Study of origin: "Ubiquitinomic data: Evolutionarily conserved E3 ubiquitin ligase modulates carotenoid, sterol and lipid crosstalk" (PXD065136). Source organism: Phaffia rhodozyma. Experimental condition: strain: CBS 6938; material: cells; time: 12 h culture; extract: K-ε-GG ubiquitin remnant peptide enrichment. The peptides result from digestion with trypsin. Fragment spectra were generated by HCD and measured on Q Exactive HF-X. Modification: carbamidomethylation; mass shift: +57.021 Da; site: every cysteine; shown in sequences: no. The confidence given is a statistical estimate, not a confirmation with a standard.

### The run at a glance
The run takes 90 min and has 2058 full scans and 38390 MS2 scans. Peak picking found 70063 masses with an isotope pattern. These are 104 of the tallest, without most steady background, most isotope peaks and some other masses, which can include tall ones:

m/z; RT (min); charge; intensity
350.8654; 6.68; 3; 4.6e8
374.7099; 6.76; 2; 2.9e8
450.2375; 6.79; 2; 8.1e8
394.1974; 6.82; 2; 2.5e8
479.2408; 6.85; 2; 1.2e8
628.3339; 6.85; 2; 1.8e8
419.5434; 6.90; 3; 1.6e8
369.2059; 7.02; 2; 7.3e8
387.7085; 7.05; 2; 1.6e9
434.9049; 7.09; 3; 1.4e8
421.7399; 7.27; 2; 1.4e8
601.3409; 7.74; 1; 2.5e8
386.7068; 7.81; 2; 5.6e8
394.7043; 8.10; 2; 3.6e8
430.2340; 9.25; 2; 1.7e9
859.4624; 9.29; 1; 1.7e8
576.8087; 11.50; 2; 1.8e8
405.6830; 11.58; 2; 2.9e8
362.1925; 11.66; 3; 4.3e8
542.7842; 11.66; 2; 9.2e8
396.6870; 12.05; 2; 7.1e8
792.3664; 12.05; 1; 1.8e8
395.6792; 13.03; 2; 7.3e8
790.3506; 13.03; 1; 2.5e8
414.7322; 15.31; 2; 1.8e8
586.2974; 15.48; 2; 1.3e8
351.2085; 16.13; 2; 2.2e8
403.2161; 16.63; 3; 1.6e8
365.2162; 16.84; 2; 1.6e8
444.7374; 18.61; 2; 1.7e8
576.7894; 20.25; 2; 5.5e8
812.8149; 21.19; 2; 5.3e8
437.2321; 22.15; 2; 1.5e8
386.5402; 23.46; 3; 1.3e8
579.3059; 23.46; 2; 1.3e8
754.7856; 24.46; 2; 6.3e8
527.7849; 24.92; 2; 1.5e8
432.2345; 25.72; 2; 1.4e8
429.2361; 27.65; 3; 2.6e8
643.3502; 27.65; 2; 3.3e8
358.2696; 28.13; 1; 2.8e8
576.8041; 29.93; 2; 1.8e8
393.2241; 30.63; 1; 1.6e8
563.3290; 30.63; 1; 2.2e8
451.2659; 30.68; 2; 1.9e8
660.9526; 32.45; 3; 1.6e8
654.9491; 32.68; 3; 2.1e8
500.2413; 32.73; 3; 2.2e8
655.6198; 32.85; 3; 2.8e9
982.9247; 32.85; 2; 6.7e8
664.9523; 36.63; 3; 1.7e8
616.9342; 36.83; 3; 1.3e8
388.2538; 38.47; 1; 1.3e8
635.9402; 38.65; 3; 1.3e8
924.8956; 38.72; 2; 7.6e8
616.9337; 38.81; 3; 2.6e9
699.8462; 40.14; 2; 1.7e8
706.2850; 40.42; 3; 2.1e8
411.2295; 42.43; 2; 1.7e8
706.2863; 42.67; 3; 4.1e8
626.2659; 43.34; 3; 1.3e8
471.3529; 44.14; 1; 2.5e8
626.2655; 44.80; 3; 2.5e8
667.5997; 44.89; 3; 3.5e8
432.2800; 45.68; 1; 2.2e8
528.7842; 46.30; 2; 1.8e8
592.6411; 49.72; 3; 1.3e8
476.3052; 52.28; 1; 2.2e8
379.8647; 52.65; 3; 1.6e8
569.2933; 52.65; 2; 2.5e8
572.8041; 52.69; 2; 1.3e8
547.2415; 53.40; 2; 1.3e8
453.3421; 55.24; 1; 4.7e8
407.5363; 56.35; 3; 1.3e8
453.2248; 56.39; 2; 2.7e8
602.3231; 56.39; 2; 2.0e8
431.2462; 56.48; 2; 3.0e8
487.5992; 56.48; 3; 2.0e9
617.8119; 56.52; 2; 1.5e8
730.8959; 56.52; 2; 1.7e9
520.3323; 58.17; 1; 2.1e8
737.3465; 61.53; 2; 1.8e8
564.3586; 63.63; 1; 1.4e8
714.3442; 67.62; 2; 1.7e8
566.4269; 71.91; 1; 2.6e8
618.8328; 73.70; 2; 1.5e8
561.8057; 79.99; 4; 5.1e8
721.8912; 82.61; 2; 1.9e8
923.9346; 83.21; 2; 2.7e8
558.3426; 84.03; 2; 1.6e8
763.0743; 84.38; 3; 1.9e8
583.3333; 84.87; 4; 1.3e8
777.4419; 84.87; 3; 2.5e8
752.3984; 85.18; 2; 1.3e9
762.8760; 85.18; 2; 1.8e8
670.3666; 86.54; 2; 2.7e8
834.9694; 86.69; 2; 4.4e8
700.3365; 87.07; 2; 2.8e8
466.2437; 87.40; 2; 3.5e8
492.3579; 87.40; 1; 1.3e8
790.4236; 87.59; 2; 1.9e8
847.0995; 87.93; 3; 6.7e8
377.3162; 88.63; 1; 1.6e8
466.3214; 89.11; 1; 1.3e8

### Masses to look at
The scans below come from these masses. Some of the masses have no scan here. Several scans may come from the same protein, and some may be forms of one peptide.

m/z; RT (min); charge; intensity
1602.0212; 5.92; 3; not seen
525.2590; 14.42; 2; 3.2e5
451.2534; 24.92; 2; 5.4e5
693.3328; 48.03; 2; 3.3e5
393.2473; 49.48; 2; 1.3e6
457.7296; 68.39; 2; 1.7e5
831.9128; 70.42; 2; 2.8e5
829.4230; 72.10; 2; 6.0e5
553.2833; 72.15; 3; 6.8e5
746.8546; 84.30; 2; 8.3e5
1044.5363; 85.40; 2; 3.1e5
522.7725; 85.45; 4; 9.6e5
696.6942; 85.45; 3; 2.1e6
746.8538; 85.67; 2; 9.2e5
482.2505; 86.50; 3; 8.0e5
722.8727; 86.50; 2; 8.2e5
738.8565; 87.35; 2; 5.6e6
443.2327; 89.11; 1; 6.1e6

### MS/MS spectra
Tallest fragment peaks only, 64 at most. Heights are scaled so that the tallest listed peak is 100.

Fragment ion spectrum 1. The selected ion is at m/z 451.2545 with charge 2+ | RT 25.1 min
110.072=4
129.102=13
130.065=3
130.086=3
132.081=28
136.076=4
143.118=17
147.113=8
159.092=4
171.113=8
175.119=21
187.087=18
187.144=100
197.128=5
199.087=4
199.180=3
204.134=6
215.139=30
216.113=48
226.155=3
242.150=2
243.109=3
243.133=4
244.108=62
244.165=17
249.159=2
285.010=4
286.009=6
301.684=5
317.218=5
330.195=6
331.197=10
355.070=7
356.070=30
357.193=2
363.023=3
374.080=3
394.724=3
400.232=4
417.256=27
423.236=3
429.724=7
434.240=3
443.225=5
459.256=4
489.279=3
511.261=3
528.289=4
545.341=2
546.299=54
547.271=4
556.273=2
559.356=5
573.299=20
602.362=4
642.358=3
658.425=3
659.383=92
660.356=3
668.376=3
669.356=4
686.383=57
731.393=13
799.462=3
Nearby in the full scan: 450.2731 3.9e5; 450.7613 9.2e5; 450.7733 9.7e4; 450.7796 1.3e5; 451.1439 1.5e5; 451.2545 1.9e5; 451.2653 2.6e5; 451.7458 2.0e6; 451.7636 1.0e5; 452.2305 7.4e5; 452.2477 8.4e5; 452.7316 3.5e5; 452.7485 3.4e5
Proposed peptide: AVALAEAEK
Confidence: 65%
Next best: AVASDPTIK (confidence 5%); something unlisted (confidence 30%)
Protein: Argininosuccinate lyase (A0A0F7SMB7, Phaffia rhodozyma), if the peptide is right
Explained peaks, taking the likeliest candidate:
110.072=4 ?
129.102=13 y1-H2O
130.065=3 ?
130.086=3 y1-NH3
132.081=28 ?
136.076=4 ?
143.118=17 a2
147.113=8 y1
159.092=4 ?
171.113=8 b2
175.119=21 ?
187.087=18 ?
187.144=100 ?
197.128=5 ?
199.087=4 ?
199.180=3 ?
204.134=6 ?
215.139=30 ?
216.113=48 ?
226.155=3 ?
242.150=2 b3
243.109=3 ?
243.133=4 ?
244.108=62 ?
244.165=17 ?
249.159=2 ?
285.010=4 ?
286.009=6 ?
301.684=5 ?
317.218=5 ?
330.195=6 ?
331.197=10 ?
355.070=7 ?
356.070=30 ?
357.193=2 y7-H2O++
363.023=3 ?
374.080=3 ?
394.724=3 ?
400.232=4 ?
417.256=27 ?
423.236=3 ?
429.724=7 ?
434.240=3 ?
443.225=5 ?
459.256=4 ?
489.279=3 ?
511.261=3 ?
528.289=4 ?
545.341=2 ?
546.299=54 ?
547.271=4 y5
556.273=2 ?
559.356=5 ?
573.299=20 ?
602.362=4 ?
642.358=3 ?
658.425=3 ?
659.383=92 ?
660.356=3 y6
668.376=3 ?
669.356=4 ?
686.383=57 ?
731.393=13 y7
799.462=3 ?
Looks chimeric with: TLLNQSPK (2+, m/z 450.76): b2 215.14, y2 244.17, y3 331.20, y4 459.26, y5 573.30, y6 686.38, y7 799.46

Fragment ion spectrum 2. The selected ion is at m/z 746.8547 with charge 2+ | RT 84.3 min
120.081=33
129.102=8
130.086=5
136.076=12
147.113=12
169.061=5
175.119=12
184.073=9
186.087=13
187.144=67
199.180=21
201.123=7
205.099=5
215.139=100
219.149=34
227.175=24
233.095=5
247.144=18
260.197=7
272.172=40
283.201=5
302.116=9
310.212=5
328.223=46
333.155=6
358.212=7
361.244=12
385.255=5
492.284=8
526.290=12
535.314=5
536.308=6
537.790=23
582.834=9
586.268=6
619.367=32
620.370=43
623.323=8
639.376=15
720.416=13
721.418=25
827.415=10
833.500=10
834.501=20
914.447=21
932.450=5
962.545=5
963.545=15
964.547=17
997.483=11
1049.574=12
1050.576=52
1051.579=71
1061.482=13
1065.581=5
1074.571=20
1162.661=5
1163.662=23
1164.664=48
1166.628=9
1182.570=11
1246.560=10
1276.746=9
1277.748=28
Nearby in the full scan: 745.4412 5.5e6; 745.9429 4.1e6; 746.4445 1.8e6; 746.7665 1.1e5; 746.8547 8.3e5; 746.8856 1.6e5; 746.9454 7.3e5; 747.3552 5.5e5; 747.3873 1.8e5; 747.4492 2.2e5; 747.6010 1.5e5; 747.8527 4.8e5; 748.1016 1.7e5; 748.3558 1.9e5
Proposed peptide: VFGQM(+15.99)SGFMMTLK
Confidence: 99%
Protein: Argininosuccinate lyase (A0A0F7SMB7, Phaffia rhodozyma)
Explained peaks:
120.081=33 immonium F
129.102=8 y1-H2O
130.086=5 y1-NH3
136.076=12 ?
147.113=12 y1
169.061=5 ?
175.119=12 ?
184.073=9 ?
186.087=13 ?
187.144=67 ?
199.180=21 ?
201.123=7 ?
205.099=5 ?
215.139=100 ?
219.149=34 a2
227.175=24 ?
233.095=5 ?
247.144=18 b2
260.197=7 y2
272.172=40 ?
283.201=5 ?
302.116=9 ?
310.212=5 ?
328.223=46 ?
333.155=6 ?
358.212=7 ?
361.244=12 y3
385.255=5 ?
492.284=8 y4
526.290=12 ?
535.314=5 ?
536.308=6 ?
537.790=23 ?
582.834=9 ?
586.268=6 y10-H2O++
619.367=32 ?
620.370=43 ?
623.323=8 y5
639.376=15 ?
720.416=13 ?
721.418=25 ?
827.415=10 y7
833.500=10 ?
834.501=20 ?
914.447=21 y8
932.450=5 ?
962.545=5 ?
963.545=15 ?
964.547=17 ?
997.483=11 y9-CH4SO
1049.574=12 ?
1050.576=52 ?
1051.579=71 ?
1061.482=13 y9
1065.581=5 ?
1074.571=20 ?
1162.661=5 ?
1163.662=23 ?
1164.664=48 ?
1166.628=9 ?
1182.570=11 y11-CH4SO
1246.560=10 y11
1276.746=9 ?
1277.748=28 ?

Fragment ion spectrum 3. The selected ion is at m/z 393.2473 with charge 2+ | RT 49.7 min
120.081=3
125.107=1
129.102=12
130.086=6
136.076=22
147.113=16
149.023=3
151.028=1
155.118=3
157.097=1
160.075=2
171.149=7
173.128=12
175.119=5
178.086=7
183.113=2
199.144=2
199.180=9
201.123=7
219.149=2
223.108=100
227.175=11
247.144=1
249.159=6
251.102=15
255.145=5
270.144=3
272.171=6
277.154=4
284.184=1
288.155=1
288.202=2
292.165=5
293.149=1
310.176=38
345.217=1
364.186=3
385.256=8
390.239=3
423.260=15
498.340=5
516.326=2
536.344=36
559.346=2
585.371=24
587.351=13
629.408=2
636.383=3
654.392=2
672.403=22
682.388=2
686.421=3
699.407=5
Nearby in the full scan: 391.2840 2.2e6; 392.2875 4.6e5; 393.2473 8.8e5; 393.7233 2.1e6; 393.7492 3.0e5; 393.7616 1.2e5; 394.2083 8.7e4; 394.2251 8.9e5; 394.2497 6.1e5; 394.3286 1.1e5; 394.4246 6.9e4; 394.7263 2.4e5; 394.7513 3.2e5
Proposed peptide: LSSLLPR
Confidence: 90%
Next best: LSSILPR (confidence 10%)
Protein: Argininosuccinate lyase (A0A0F7SMB7, Phaffia rhodozyma)
Explained peaks, taking the likeliest candidate:
120.081=3 ?
125.107=1 ?
129.102=12 ?
130.086=6 ?
136.076=22 ?
147.113=16 ?
149.023=3 ?
151.028=1 ?
155.118=3 ?
157.097=1 ?
160.075=2 ?
171.149=7 ?
173.128=12 a2
175.119=5 y1
178.086=7 ?
183.113=2 b2-H2O
199.144=2 ?
199.180=9 ?
201.123=7 b2
219.149=2 ?
223.108=100 ?
227.175=11 ?
247.144=1 ?
249.159=6 ?
251.102=15 ?
255.145=5 y2-NH3
270.144=3 b3-H2O
272.171=6 y2
277.154=4 ?
284.184=1 y5-H2O++
288.155=1 b3
288.202=2 ?
292.165=5 ?
293.149=1 ?
310.176=38 ?
345.217=1 ?
364.186=3 ?
385.256=8 y3
390.239=3 ?
423.260=15 ?
498.340=5 y4
516.326=2 ?
536.344=36 ?
559.346=2 ?
585.371=24 y5
587.351=13 ?
629.408=2 ?
636.383=3 ?
654.392=2 y6-H2O
672.403=22 y6
682.388=2 ?
686.421=3 ?
699.407=5 ?

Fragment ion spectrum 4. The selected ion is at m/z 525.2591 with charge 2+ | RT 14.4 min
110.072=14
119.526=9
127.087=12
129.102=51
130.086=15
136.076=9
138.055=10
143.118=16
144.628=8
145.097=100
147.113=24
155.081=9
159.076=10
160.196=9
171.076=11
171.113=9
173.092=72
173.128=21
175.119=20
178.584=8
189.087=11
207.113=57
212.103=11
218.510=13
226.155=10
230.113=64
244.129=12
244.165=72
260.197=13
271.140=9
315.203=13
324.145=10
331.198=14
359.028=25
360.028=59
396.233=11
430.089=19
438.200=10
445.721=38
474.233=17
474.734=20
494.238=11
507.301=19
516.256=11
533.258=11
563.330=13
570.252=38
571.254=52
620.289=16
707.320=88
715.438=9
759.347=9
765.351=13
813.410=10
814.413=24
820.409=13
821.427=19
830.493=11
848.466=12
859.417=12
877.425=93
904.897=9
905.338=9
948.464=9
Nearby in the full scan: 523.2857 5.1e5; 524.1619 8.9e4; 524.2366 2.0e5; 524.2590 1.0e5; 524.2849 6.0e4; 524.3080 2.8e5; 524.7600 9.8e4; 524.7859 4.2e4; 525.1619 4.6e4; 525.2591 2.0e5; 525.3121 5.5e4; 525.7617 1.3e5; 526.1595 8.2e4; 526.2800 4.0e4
Proposed peptide: TAGLSSSDSPK
Confidence: 99%
Protein: Histone acetyltransferase type B catalytic subunit (A0A0F7SU85, Phaffia rhodozyma)
Explained peaks:
110.072=14 ?
119.526=9 ?
127.087=12 ?
129.102=51 y1-H2O
130.086=15 y1-NH3
136.076=9 ?
138.055=10 ?
143.118=16 internal-GL-CO
144.628=8 ?
145.097=100 a2
147.113=24 y1
155.081=9 b2-H2O
159.076=10 ?
160.196=9 ?
171.076=11 ?
171.113=9 internal-GL
173.092=72 b2
173.128=21 ?
175.119=20 ?
178.584=8 ?
189.087=11 ?
207.113=57 ?
212.103=11 b3-H2O
218.510=13 ?
226.155=10 y2-H2O
230.113=64 b3
244.129=12 ?
244.165=72 y2
260.197=13 ?
271.140=9 ?
315.203=13 ?
324.145=10 ?
331.198=14 y3
359.028=25 ?
360.028=59 ?
396.233=11 ?
430.089=19 ?
438.200=10 ?
445.721=38 ?
474.233=17 ?
474.734=20 y10++
494.238=11 ?
507.301=19 ?
516.256=11 precursor-H2O++
533.258=11 y5
563.330=13 ?
570.252=38 ?
571.254=52 ?
620.289=16 y6
707.320=88 y7
715.438=9 ?
759.347=9 ?
765.351=13 ?
813.410=10 ?
814.413=24 ?
820.409=13 y8
821.427=19 ?
830.493=11 ?
848.466=12 ?
859.417=12 y9-H2O
877.425=93 y9
904.897=9 ?
905.338=9 ?
948.464=9 y10

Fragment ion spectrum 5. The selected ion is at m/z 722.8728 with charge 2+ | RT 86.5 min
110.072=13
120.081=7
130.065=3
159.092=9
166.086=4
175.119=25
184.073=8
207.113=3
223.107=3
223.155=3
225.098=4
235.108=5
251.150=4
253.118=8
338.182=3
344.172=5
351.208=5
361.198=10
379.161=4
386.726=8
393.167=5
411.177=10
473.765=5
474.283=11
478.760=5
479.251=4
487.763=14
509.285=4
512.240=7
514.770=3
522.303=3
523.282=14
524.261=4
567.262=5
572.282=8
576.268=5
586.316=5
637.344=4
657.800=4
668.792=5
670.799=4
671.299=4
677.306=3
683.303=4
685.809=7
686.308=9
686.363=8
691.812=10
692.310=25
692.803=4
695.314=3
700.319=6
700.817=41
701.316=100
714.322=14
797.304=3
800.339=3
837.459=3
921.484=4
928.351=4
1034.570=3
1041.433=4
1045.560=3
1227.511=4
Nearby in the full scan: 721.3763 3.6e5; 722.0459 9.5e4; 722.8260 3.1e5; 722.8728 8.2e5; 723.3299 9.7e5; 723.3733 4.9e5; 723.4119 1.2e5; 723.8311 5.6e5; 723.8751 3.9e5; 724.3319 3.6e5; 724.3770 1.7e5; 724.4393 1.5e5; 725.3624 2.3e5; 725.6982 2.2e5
Proposed peptide: WSHLLLSHAFSF
Confidence: 99%
Protein: Argininosuccinate lyase (A0A0F7SMB7, Phaffia rhodozyma)
Explained peaks:
110.072=13 immonium H
120.081=7 immonium F
130.065=3 ?
159.092=9 immonium W
166.086=4 y1
175.119=25 ?
184.073=8 ?
207.113=3 ?
223.107=3 ?
223.155=3 ?
225.098=4 ?
235.108=5 y2-H2O
251.150=4 ?
253.118=8 y2
338.182=3 internal-SHL
344.172=5 ?
351.208=5 ?
361.198=10 ?
379.161=4 ?
386.726=8 ?
393.167=5 b3-H2O
411.177=10 b3
473.765=5 ?
474.283=11 ?
478.760=5 b8-H2O++
479.251=4 ?
487.763=14 b8++
509.285=4 ?
512.240=7 ?
514.770=3 ?
522.303=3 ?
523.282=14 b9++
524.261=4 b4
567.262=5 ?
572.282=8 ?
576.268=5 ?
586.316=5 y10++
637.344=4 b5
657.800=4 ?
668.792=5 ?
670.799=4 ?
671.299=4 ?
677.306=3 y6-H2O
683.303=4 ?
685.809=7 ?
686.308=9 ?
686.363=8 ?
691.812=10 ?
692.310=25 ?
692.803=4 ?
695.314=3 y6
700.319=6 ?
700.817=41 ?
701.316=100 ?
714.322=14 ?
797.304=3 ?
800.339=3 ?
837.459=3 b7
921.484=4 y8
928.351=4 ?
1034.570=3 y9
1041.433=4 ?
1045.560=3 b9
1227.511=4 ?

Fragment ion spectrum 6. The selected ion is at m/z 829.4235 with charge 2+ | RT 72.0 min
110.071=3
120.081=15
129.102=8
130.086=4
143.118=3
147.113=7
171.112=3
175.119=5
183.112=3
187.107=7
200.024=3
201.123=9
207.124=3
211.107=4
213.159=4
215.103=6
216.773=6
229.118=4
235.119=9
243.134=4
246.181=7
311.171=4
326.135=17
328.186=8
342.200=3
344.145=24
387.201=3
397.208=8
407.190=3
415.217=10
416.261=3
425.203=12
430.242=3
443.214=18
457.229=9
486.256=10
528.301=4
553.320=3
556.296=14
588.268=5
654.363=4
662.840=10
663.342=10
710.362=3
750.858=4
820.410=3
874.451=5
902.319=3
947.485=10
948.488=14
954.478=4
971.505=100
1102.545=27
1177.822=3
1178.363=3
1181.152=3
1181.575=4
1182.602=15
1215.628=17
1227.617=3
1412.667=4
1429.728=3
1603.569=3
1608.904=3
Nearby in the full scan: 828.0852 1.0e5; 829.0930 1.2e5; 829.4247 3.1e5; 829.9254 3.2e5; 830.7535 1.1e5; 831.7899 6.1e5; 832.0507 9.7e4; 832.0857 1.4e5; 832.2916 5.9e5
Proposed peptide: EVDVLMPGYTHLQR
Confidence: 99%
Protein: Argininosuccinate lyase (A0A0F7SMB7, Phaffia rhodozyma)
Explained peaks:
110.071=3 immonium H
120.081=15 ?
129.102=8 ?
130.086=4 ?
143.118=3 ?
147.113=7 ?
171.112=3 ?
175.119=5 y1
183.112=3 ?
187.107=7 internal-VD-CO
200.024=3 ?
201.123=9 a2
207.124=3 ?
211.107=4 b2-H2O
213.159=4 internal-VL
215.103=6 internal-VD
216.773=6 ?
229.118=4 b2
235.119=9 ?
243.134=4 ?
246.181=7 ?
311.171=4 ?
326.135=17 b3-H2O
328.186=8 internal-DVL
342.200=3 ?
344.145=24 b3
387.201=3 ?
397.208=8 ?
407.190=3 ?
415.217=10 a4
416.261=3 y3
425.203=12 b4-H2O
430.242=3 ?
443.214=18 b4
457.229=9 ?
486.256=10 y8++
528.301=4 a5
553.320=3 y4
556.296=14 b5
588.268=5 ?
654.363=4 y5
662.840=10 ?
663.342=10 ?
710.362=3 ?
750.858=4 ?
820.410=3 precursor-H2O++
874.451=5 y7
902.319=3 ?
947.485=10 ?
948.488=14 ?
954.478=4 y8-NH3
971.505=100 y8
1102.545=27 y9
1177.822=3 ?
1178.363=3 ?
1181.152=3 ?
1181.575=4 ?
1182.602=15 ?
1215.628=17 y10
1227.617=3 ?
1412.667=4 ?
1429.728=3 y12
1603.569=3 ?
1608.904=3 ?

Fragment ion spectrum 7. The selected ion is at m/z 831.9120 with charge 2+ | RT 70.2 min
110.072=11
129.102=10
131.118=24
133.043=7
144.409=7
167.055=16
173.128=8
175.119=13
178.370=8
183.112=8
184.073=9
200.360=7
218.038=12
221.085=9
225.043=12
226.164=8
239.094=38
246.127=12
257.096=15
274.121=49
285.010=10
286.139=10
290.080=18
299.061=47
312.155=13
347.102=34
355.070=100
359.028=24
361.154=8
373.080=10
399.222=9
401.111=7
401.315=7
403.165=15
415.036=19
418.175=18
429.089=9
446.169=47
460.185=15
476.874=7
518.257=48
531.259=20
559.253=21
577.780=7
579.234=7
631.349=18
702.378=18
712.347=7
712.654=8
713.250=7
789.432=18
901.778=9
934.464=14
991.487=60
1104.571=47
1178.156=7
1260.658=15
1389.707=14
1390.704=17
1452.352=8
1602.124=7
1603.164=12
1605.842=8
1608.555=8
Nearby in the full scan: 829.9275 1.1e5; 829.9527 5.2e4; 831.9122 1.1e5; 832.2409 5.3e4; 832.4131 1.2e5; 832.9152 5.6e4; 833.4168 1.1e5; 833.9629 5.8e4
Proposed peptide: ICEGVIGTMAINQEK
Confidence: 99%
Protein: Argininosuccinate lyase (A0A0F7SMB7, Phaffia rhodozyma)
Explained peaks:
110.072=11 ?
129.102=10 y1-H2O
131.118=24 ?
133.043=7 immonium C(cam)
144.409=7 ?
167.055=16 ?
173.128=8 ?
175.119=13 ?
178.370=8 ?
183.112=8 ?
184.073=9 ?
200.360=7 ?
218.038=12 ?
221.085=9 ?
225.043=12 ?
226.164=8 ?
239.094=38 ?
246.127=12 a2
257.096=15 ?
274.121=49 b2
285.010=10 ?
286.139=10 internal-EGV
290.080=18 ?
299.061=47 ?
312.155=13 ?
347.102=34 internal-CEG
355.070=100 ?
359.028=24 ?
361.154=8 internal-GTMA
373.080=10 ?
399.222=9 internal-EGVI
401.111=7 ?
401.315=7 ?
403.165=15 b3
415.036=19 ?
418.175=18 ?
429.089=9 ?
446.169=47 internal-CEGV
460.185=15 b4
476.874=7 ?
518.257=48 y4
531.259=20 a5
559.253=21 b5
577.780=7 ?
579.234=7 ?
631.349=18 ?
702.378=18 y6
712.347=7 ?
712.654=8 ?
713.250=7 ?
789.432=18 ?
901.778=9 ?
934.464=14 y8
991.487=60 y9
1104.571=47 y10
1178.156=7 ?
1260.658=15 y12
1389.707=14 y13
1390.704=17 y13 iso1
1452.352=8 ?
1602.124=7 ?
1603.164=12 ?
1605.842=8 ?
1608.555=8 ?

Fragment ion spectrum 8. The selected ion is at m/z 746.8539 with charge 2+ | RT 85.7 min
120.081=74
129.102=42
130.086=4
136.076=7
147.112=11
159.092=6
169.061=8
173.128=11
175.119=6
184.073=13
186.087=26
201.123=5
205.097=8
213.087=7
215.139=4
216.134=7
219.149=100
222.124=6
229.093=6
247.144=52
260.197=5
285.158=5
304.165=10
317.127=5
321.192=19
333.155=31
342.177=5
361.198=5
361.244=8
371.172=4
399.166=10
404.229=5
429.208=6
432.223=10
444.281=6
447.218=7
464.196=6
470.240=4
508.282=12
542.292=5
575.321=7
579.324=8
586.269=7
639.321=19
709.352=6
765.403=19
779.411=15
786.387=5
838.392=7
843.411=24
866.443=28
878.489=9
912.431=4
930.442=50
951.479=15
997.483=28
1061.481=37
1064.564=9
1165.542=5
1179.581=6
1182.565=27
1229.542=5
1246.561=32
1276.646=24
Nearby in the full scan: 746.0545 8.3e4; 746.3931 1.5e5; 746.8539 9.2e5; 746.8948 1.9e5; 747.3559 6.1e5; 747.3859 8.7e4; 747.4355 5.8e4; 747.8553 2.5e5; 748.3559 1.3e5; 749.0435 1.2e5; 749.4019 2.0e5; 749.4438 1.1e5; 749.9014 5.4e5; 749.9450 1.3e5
Same precursor as scan 2. A modification may sit on another residue here, which would move the fragments between the two sites. Shared peaks include scan 2's b2, y1, y2, y3, y9 and y11.
Proposed peptide: VFGQMSGFMM(+15.99)TLK
Confidence: 95%
Protein: Argininosuccinate lyase (A0A0F7SMB7, Phaffia rhodozyma)
Explained peaks:
120.081=74 immonium F
129.102=42 y1-H2O
130.086=4 y1-NH3
136.076=7 ?
147.112=11 y1
159.092=6 ?
169.061=8 ?
173.128=11 ?
175.119=6 ?
184.073=13 ?
186.087=26 internal-GQ
201.123=5 ?
205.097=8 internal-FG
213.087=7 ?
215.139=4 internal-TL
216.134=7 ?
219.149=100 a2
222.124=6 ?
229.093=6 ?
247.144=52 b2
260.197=5 y2
285.158=5 ?
304.165=10 b3
317.127=5 internal-GQM
321.192=19 ?
333.155=31 internal-FGQ
342.177=5 ?
361.198=5 ?
361.244=8 y3
371.172=4 ?
399.166=10 ?
404.229=5 a4
429.208=6 ?
432.223=10 b4
444.281=6 y4-CH4SO
447.218=7 ?
464.196=6 internal-FGQM
470.240=4 ?
508.282=12 y4
542.292=5 ?
575.321=7 y5-CH4SO
579.324=8 ?
586.269=7 y10-H2O++
639.321=19 y5
709.352=6 ?
765.403=19 ?
779.411=15 y7-CH4SO
786.387=5 y6
838.392=7 ?
843.411=24 y7
866.443=28 y8-CH4SO
878.489=9 ?
912.431=4 y8-H2O
930.442=50 y8
951.479=15 ?
997.483=28 y9-CH4SO
1061.481=37 y9
1064.564=9 ?
1165.542=5 ?
1179.581=6 ?
1182.565=27 y11-CH4SO
1229.542=5 y11-NH3
1246.561=32 y11
1276.646=24 ?

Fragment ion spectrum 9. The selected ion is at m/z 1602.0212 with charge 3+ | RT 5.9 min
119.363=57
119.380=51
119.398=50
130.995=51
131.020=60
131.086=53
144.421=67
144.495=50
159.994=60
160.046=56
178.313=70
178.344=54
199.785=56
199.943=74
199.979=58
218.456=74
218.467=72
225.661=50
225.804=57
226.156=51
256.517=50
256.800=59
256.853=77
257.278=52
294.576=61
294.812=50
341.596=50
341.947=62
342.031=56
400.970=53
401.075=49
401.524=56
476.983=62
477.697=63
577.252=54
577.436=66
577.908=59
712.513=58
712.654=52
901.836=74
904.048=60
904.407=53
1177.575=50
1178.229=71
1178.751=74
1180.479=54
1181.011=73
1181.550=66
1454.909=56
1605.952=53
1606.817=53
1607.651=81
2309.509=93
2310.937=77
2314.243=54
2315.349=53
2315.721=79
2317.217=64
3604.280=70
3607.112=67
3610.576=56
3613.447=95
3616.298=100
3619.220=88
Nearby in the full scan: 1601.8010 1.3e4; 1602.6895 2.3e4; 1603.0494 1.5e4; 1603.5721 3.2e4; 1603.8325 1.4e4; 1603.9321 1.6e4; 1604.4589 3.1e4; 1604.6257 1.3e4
Proposed peptide: none found

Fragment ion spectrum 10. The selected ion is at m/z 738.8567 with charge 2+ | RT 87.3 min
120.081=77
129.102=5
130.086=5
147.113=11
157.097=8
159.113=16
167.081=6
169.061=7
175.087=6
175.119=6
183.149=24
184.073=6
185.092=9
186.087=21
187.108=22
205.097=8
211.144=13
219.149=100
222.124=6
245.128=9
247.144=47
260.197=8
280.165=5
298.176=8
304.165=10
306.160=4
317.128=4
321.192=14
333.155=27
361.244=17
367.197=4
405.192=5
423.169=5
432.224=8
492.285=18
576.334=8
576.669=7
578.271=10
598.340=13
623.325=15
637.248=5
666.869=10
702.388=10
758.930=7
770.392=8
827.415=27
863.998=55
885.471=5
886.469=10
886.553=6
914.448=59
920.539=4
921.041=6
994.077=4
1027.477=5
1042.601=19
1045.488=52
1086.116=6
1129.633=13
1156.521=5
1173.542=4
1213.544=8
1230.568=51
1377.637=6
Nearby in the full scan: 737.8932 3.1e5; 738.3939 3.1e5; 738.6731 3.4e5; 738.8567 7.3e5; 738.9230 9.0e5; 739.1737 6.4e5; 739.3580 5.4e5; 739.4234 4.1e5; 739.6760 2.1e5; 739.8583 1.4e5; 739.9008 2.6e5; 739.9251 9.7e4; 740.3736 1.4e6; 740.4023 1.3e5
Against scan 8, this peptide measures about 15.99 Da lighter. Recurring here: scan 8's b2, b3, b4, y1, y2 and y3. Shifted by that mass: scan 8's y4 to 492.29, y5 to 623.33, y6 to 770.39, y7 to 827.42, y8 to 914.45.
Proposed peptide: VFGQMSGFMMTLK
Confidence: 99%
Protein: Argininosuccinate lyase (A0A0F7SMB7, Phaffia rhodozyma)
Explained peaks:
120.081=77 immonium F
129.102=5 y1-H2O
130.086=5 y1-NH3
147.113=11 y1
157.097=8 ?
159.113=16 ?
167.081=6 ?
169.061=7 ?
175.087=6 ?
175.119=6 ?
183.149=24 ?
184.073=6 ?
185.092=9 ?
186.087=21 internal-GQ
187.108=22 ?
205.097=8 internal-FG
211.144=13 ?
219.149=100 a2
222.124=6 ?
245.128=9 ?
247.144=47 b2
260.197=8 y2
280.165=5 ?
298.176=8 ?
304.165=10 b3
306.160=4 ?
317.128=4 internal-GQM
321.192=14 ?
333.155=27 internal-FGQ
361.244=17 y3
367.197=4 ?
405.192=5 ?
423.169=5 internal-MSGF
432.224=8 b4
492.285=18 y4
576.334=8 ?
576.669=7 ?
578.271=10 y10-H2O++
598.340=13 ?
623.325=15 y5
637.248=5 ?
666.869=10 ?
702.388=10 ?
758.930=7 ?
770.392=8 y6
827.415=27 y7
863.998=55 ?
885.471=5 ?
886.469=10 ?
886.553=6 ?
914.448=59 y8
920.539=4 ?
921.041=6 ?
994.077=4 ?
1027.477=5 y9-H2O
1042.601=19 ?
1045.488=52 y9
1086.116=6 ?
1129.633=13 ?
1156.521=5 y10-NH3
1173.542=4 y10
1213.544=8 y11-NH3
1230.568=51 y11
1377.637=6 y12

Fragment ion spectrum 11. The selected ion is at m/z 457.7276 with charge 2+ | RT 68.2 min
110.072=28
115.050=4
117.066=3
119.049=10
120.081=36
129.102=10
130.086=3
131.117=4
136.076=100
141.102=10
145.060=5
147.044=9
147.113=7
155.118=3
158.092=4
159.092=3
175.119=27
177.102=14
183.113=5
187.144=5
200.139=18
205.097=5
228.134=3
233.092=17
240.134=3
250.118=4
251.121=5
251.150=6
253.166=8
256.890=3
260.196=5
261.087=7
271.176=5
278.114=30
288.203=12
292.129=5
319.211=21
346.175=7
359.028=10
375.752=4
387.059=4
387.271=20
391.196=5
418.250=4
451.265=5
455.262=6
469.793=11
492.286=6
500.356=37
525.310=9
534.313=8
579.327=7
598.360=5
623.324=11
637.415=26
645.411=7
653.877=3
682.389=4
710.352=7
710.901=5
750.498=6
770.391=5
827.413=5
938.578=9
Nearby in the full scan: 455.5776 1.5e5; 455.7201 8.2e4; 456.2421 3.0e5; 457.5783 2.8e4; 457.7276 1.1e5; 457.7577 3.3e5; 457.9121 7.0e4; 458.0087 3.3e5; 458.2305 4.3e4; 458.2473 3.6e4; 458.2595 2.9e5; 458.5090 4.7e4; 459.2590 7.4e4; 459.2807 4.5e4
Compared with scan 10, the neutral mass is about 562.26 Da lighter. The peaks in common include scan 10's y1, y2, y4, y5, y6 and y7.
Proposed peptide: SGFMMTLK
Confidence: 90%
Protein: Argininosuccinate lyase (A0A0F7SMB7, Phaffia rhodozyma)
Explained peaks:
110.072=28 ?
115.050=4 ?
117.066=3 a2
119.049=10 ?
120.081=36 immonium F
129.102=10 y1-H2O
130.086=3 y1-NH3
131.117=4 ?
136.076=100 ?
141.102=10 ?
145.060=5 b2
147.044=9 ?
147.113=7 y1
155.118=3 ?
158.092=4 ?
159.092=3 ?
175.119=27 ?
177.102=14 ?
183.113=5 ?
187.144=5 ?
200.139=18 ?
205.097=5 ?
228.134=3 ?
233.092=17 ?
240.134=3 ?
250.118=4 ?
251.121=5 ?
251.150=6 ?
253.166=8 ?
256.890=3 ?
260.196=5 y2
261.087=7 ?
271.176=5 ?
278.114=30 ?
288.203=12 ?
292.129=5 b3
319.211=21 ?
346.175=7 ?
359.028=10 ?
375.752=4 ?
387.059=4 ?
387.271=20 ?
391.196=5 ?
418.250=4 ?
451.265=5 ?
455.262=6 ?
469.793=11 ?
492.286=6 y4
500.356=37 ?
525.310=9 ?
534.313=8 ?
579.327=7 ?
598.360=5 ?
623.324=11 y5
637.415=26 ?
645.411=7 ?
653.877=3 ?
682.389=4 ?
710.352=7 ?
710.901=5 ?
750.498=6 ?
770.391=5 y6
827.413=5 y7
938.578=9 ?

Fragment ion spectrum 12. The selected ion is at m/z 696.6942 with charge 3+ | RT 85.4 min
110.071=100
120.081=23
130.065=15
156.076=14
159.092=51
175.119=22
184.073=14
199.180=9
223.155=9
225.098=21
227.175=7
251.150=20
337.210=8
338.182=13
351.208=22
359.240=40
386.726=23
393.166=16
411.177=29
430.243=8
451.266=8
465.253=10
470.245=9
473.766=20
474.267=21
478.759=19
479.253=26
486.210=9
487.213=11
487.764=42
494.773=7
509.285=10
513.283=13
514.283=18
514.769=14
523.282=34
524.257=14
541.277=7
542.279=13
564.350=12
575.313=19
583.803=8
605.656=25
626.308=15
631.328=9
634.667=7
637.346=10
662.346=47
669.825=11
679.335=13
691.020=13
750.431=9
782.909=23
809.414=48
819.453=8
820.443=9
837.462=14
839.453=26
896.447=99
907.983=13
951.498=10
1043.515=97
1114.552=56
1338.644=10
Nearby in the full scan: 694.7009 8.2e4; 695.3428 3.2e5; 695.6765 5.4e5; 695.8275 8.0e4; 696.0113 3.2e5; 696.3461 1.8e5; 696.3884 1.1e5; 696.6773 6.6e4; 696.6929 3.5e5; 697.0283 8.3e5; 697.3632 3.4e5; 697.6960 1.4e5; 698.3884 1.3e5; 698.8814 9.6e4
Relative to scan 5, this peptide measures about 643.33 Da heavier. Shared peaks include that scan's b3, b4, b5, b7, b8++ and b9++. Shifted by that mass, divided by the ion's charge: scan 5's y1 to 809.41 (y7 here), y2 to 896.45 (y8 here), y6 to 1338.64 (y12 here), y10++ to 907.98 (y16++ here).
Proposed peptide: WSHLLLSHAFSFSTDLAR
Confidence: 99%
Protein: Argininosuccinate lyase (A0A0F7SMB7, Phaffia rhodozyma)
Explained peaks:
110.071=100 immonium H
120.081=23 immonium F
130.065=15 ?
156.076=14 ?
159.092=51 immonium W
175.119=22 y1
184.073=14 ?
199.180=9 internal-LL-CO
223.155=9 internal-HL-CO
225.098=21 internal-SH
227.175=7 internal-LL
251.150=20 internal-HL
337.210=8 ?
338.182=13 internal-SHL
351.208=22 ?
359.240=40 y3
386.726=23 ?
393.166=16 b3-H2O
411.177=29 b3
430.243=8 ?
451.266=8 internal-SHLL
465.253=10 ?
470.245=9 ?
473.766=20 ?
474.267=21 y4
478.759=19 b8-H2O++
479.253=26 ?
486.210=9 ?
487.213=11 ?
487.764=42 b8++
494.773=7 ?
509.285=10 ?
513.283=13 ?
514.283=18 ?
514.769=14 ?
523.282=34 b9++
524.257=14 b4
541.277=7 ?
542.279=13 ?
564.350=12 ?
575.313=19 y5
583.803=8 ?
605.656=25 y16+++
626.308=15 y11++
631.328=9 b11-H2O++
634.667=7 y17+++
637.346=10 b5
662.346=47 y6
669.825=11 y12++
679.335=13 ?
691.020=13 precursor-NH3+++
750.431=9 b6
782.909=23 y14++
809.414=48 y7
819.453=8 b7-H2O
820.443=9 ?
837.462=14 b7
839.453=26 y15++
896.447=99 y8
907.983=13 y16++
951.498=10 y17++
1043.515=97 y9
1114.552=56 y10
1338.644=10 y12

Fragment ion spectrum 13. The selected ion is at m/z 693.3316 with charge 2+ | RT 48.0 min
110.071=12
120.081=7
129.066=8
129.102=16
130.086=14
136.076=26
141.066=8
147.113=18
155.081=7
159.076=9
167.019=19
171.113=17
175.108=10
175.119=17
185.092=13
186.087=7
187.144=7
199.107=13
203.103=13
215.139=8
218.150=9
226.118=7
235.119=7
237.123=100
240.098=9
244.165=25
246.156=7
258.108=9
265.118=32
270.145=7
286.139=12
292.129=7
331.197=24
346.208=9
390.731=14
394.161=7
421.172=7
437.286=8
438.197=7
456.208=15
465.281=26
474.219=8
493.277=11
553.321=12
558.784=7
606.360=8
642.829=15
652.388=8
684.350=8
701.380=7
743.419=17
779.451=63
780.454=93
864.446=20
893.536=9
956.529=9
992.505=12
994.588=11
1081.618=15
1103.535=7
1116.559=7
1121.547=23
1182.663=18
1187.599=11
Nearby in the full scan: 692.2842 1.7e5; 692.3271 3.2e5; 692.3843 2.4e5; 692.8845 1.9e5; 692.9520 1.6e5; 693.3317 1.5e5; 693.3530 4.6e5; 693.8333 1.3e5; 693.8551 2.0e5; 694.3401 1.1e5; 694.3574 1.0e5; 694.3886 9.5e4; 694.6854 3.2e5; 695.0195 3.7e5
Proposed peptide: TYEQYQELSPK
Confidence: 99%
Protein: Argininosuccinate lyase (A0A0F7SMB7, Phaffia rhodozyma)
Explained peaks:
110.071=12 ?
120.081=7 ?
129.066=8 ?
129.102=16 y1-H2O
130.086=14 y1-NH3
136.076=26 immonium Y
141.066=8 ?
147.113=18 y1
155.081=7 ?
159.076=9 ?
167.019=19 ?
171.113=17 ?
175.108=10 ?
175.119=17 ?
185.092=13 ?
186.087=7 ?
187.144=7 ?
199.107=13 ?
203.103=13 ?
215.139=8 ?
218.150=9 ?
226.118=7 ?
235.119=7 ?
237.123=100 a2
240.098=9 ?
244.165=25 y2
246.156=7 ?
258.108=9 ?
265.118=32 b2
270.145=7 ?
286.139=12 ?
292.129=7 ?
331.197=24 y3
346.208=9 ?
390.731=14 ?
394.161=7 b3
421.172=7 internal-YEQ
437.286=8 ?
438.197=7 ?
456.208=15 ?
465.281=26 ?
474.219=8 ?
493.277=11 ?
553.321=12 ?
558.784=7 ?
606.360=8 ?
642.829=15 ?
652.388=8 ?
684.350=8 y6-NH3
701.380=7 y6
743.419=17 ?
779.451=63 ?
780.454=93 ?
864.446=20 y7
893.536=9 ?
956.529=9 ?
992.505=12 y8
994.588=11 ?
1081.618=15 ?
1103.535=7 y9-H2O
1116.559=7 ?
1121.547=23 y9
1182.663=18 ?
1187.599=11 ?

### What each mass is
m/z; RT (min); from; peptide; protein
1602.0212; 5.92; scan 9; not assigned; -
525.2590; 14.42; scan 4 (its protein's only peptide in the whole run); TAGLSSSDSPK; Histone acetyltransferase type B catalytic subunit (A0A0F7SU85) (rests on one peptide)
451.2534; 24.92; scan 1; AVALAEAEK (uncertain); Argininosuccinate lyase (A0A0F7SMB7), if the peptide is right
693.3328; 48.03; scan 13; TYEQYQELSPK; Argininosuccinate lyase (A0A0F7SMB7)
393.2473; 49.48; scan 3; LSSLLPR; Argininosuccinate lyase (A0A0F7SMB7)
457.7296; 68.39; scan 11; SGFMMTLK; Argininosuccinate lyase (A0A0F7SMB7)
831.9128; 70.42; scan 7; ICEGVIGTMAINQEK; Argininosuccinate lyase (A0A0F7SMB7)
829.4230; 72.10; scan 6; EVDVLMPGYTHLQR; Argininosuccinate lyase (A0A0F7SMB7)
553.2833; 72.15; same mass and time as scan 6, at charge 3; EVDVLMPGYTHLQR; Argininosuccinate lyase (A0A0F7SMB7)
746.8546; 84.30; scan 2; VFGQM(+15.99)SGFMMTLK; Argininosuccinate lyase (A0A0F7SMB7)
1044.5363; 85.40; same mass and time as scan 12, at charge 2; WSHLLLSHAFSFSTDLAR; Argininosuccinate lyase (A0A0F7SMB7)
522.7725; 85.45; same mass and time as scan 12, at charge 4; WSHLLLSHAFSFSTDLAR; Argininosuccinate lyase (A0A0F7SMB7)
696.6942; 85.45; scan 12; WSHLLLSHAFSFSTDLAR; Argininosuccinate lyase (A0A0F7SMB7)
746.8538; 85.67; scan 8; VFGQMSGFMM(+15.99)TLK; Argininosuccinate lyase (A0A0F7SMB7)
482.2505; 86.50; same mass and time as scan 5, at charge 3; WSHLLLSHAFSF; Argininosuccinate lyase (A0A0F7SMB7)
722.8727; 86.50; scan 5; WSHLLLSHAFSF; Argininosuccinate lyase (A0A0F7SMB7)
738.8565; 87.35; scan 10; VFGQMSGFMMTLK; Argininosuccinate lyase (A0A0F7SMB7)
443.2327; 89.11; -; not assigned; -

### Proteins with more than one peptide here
- Scans 2, 3, 5, 6, 7, 8, 10, 11, 12 and 13: 8 peptides of Argininosuccinate lyase (A0A0F7SMB7, Phaffia rhodozyma). These scans cover residues 152-165, 171-195, 305-317, 347-361 and 411-421 of its 464 residues. Scan 1 may belong here too.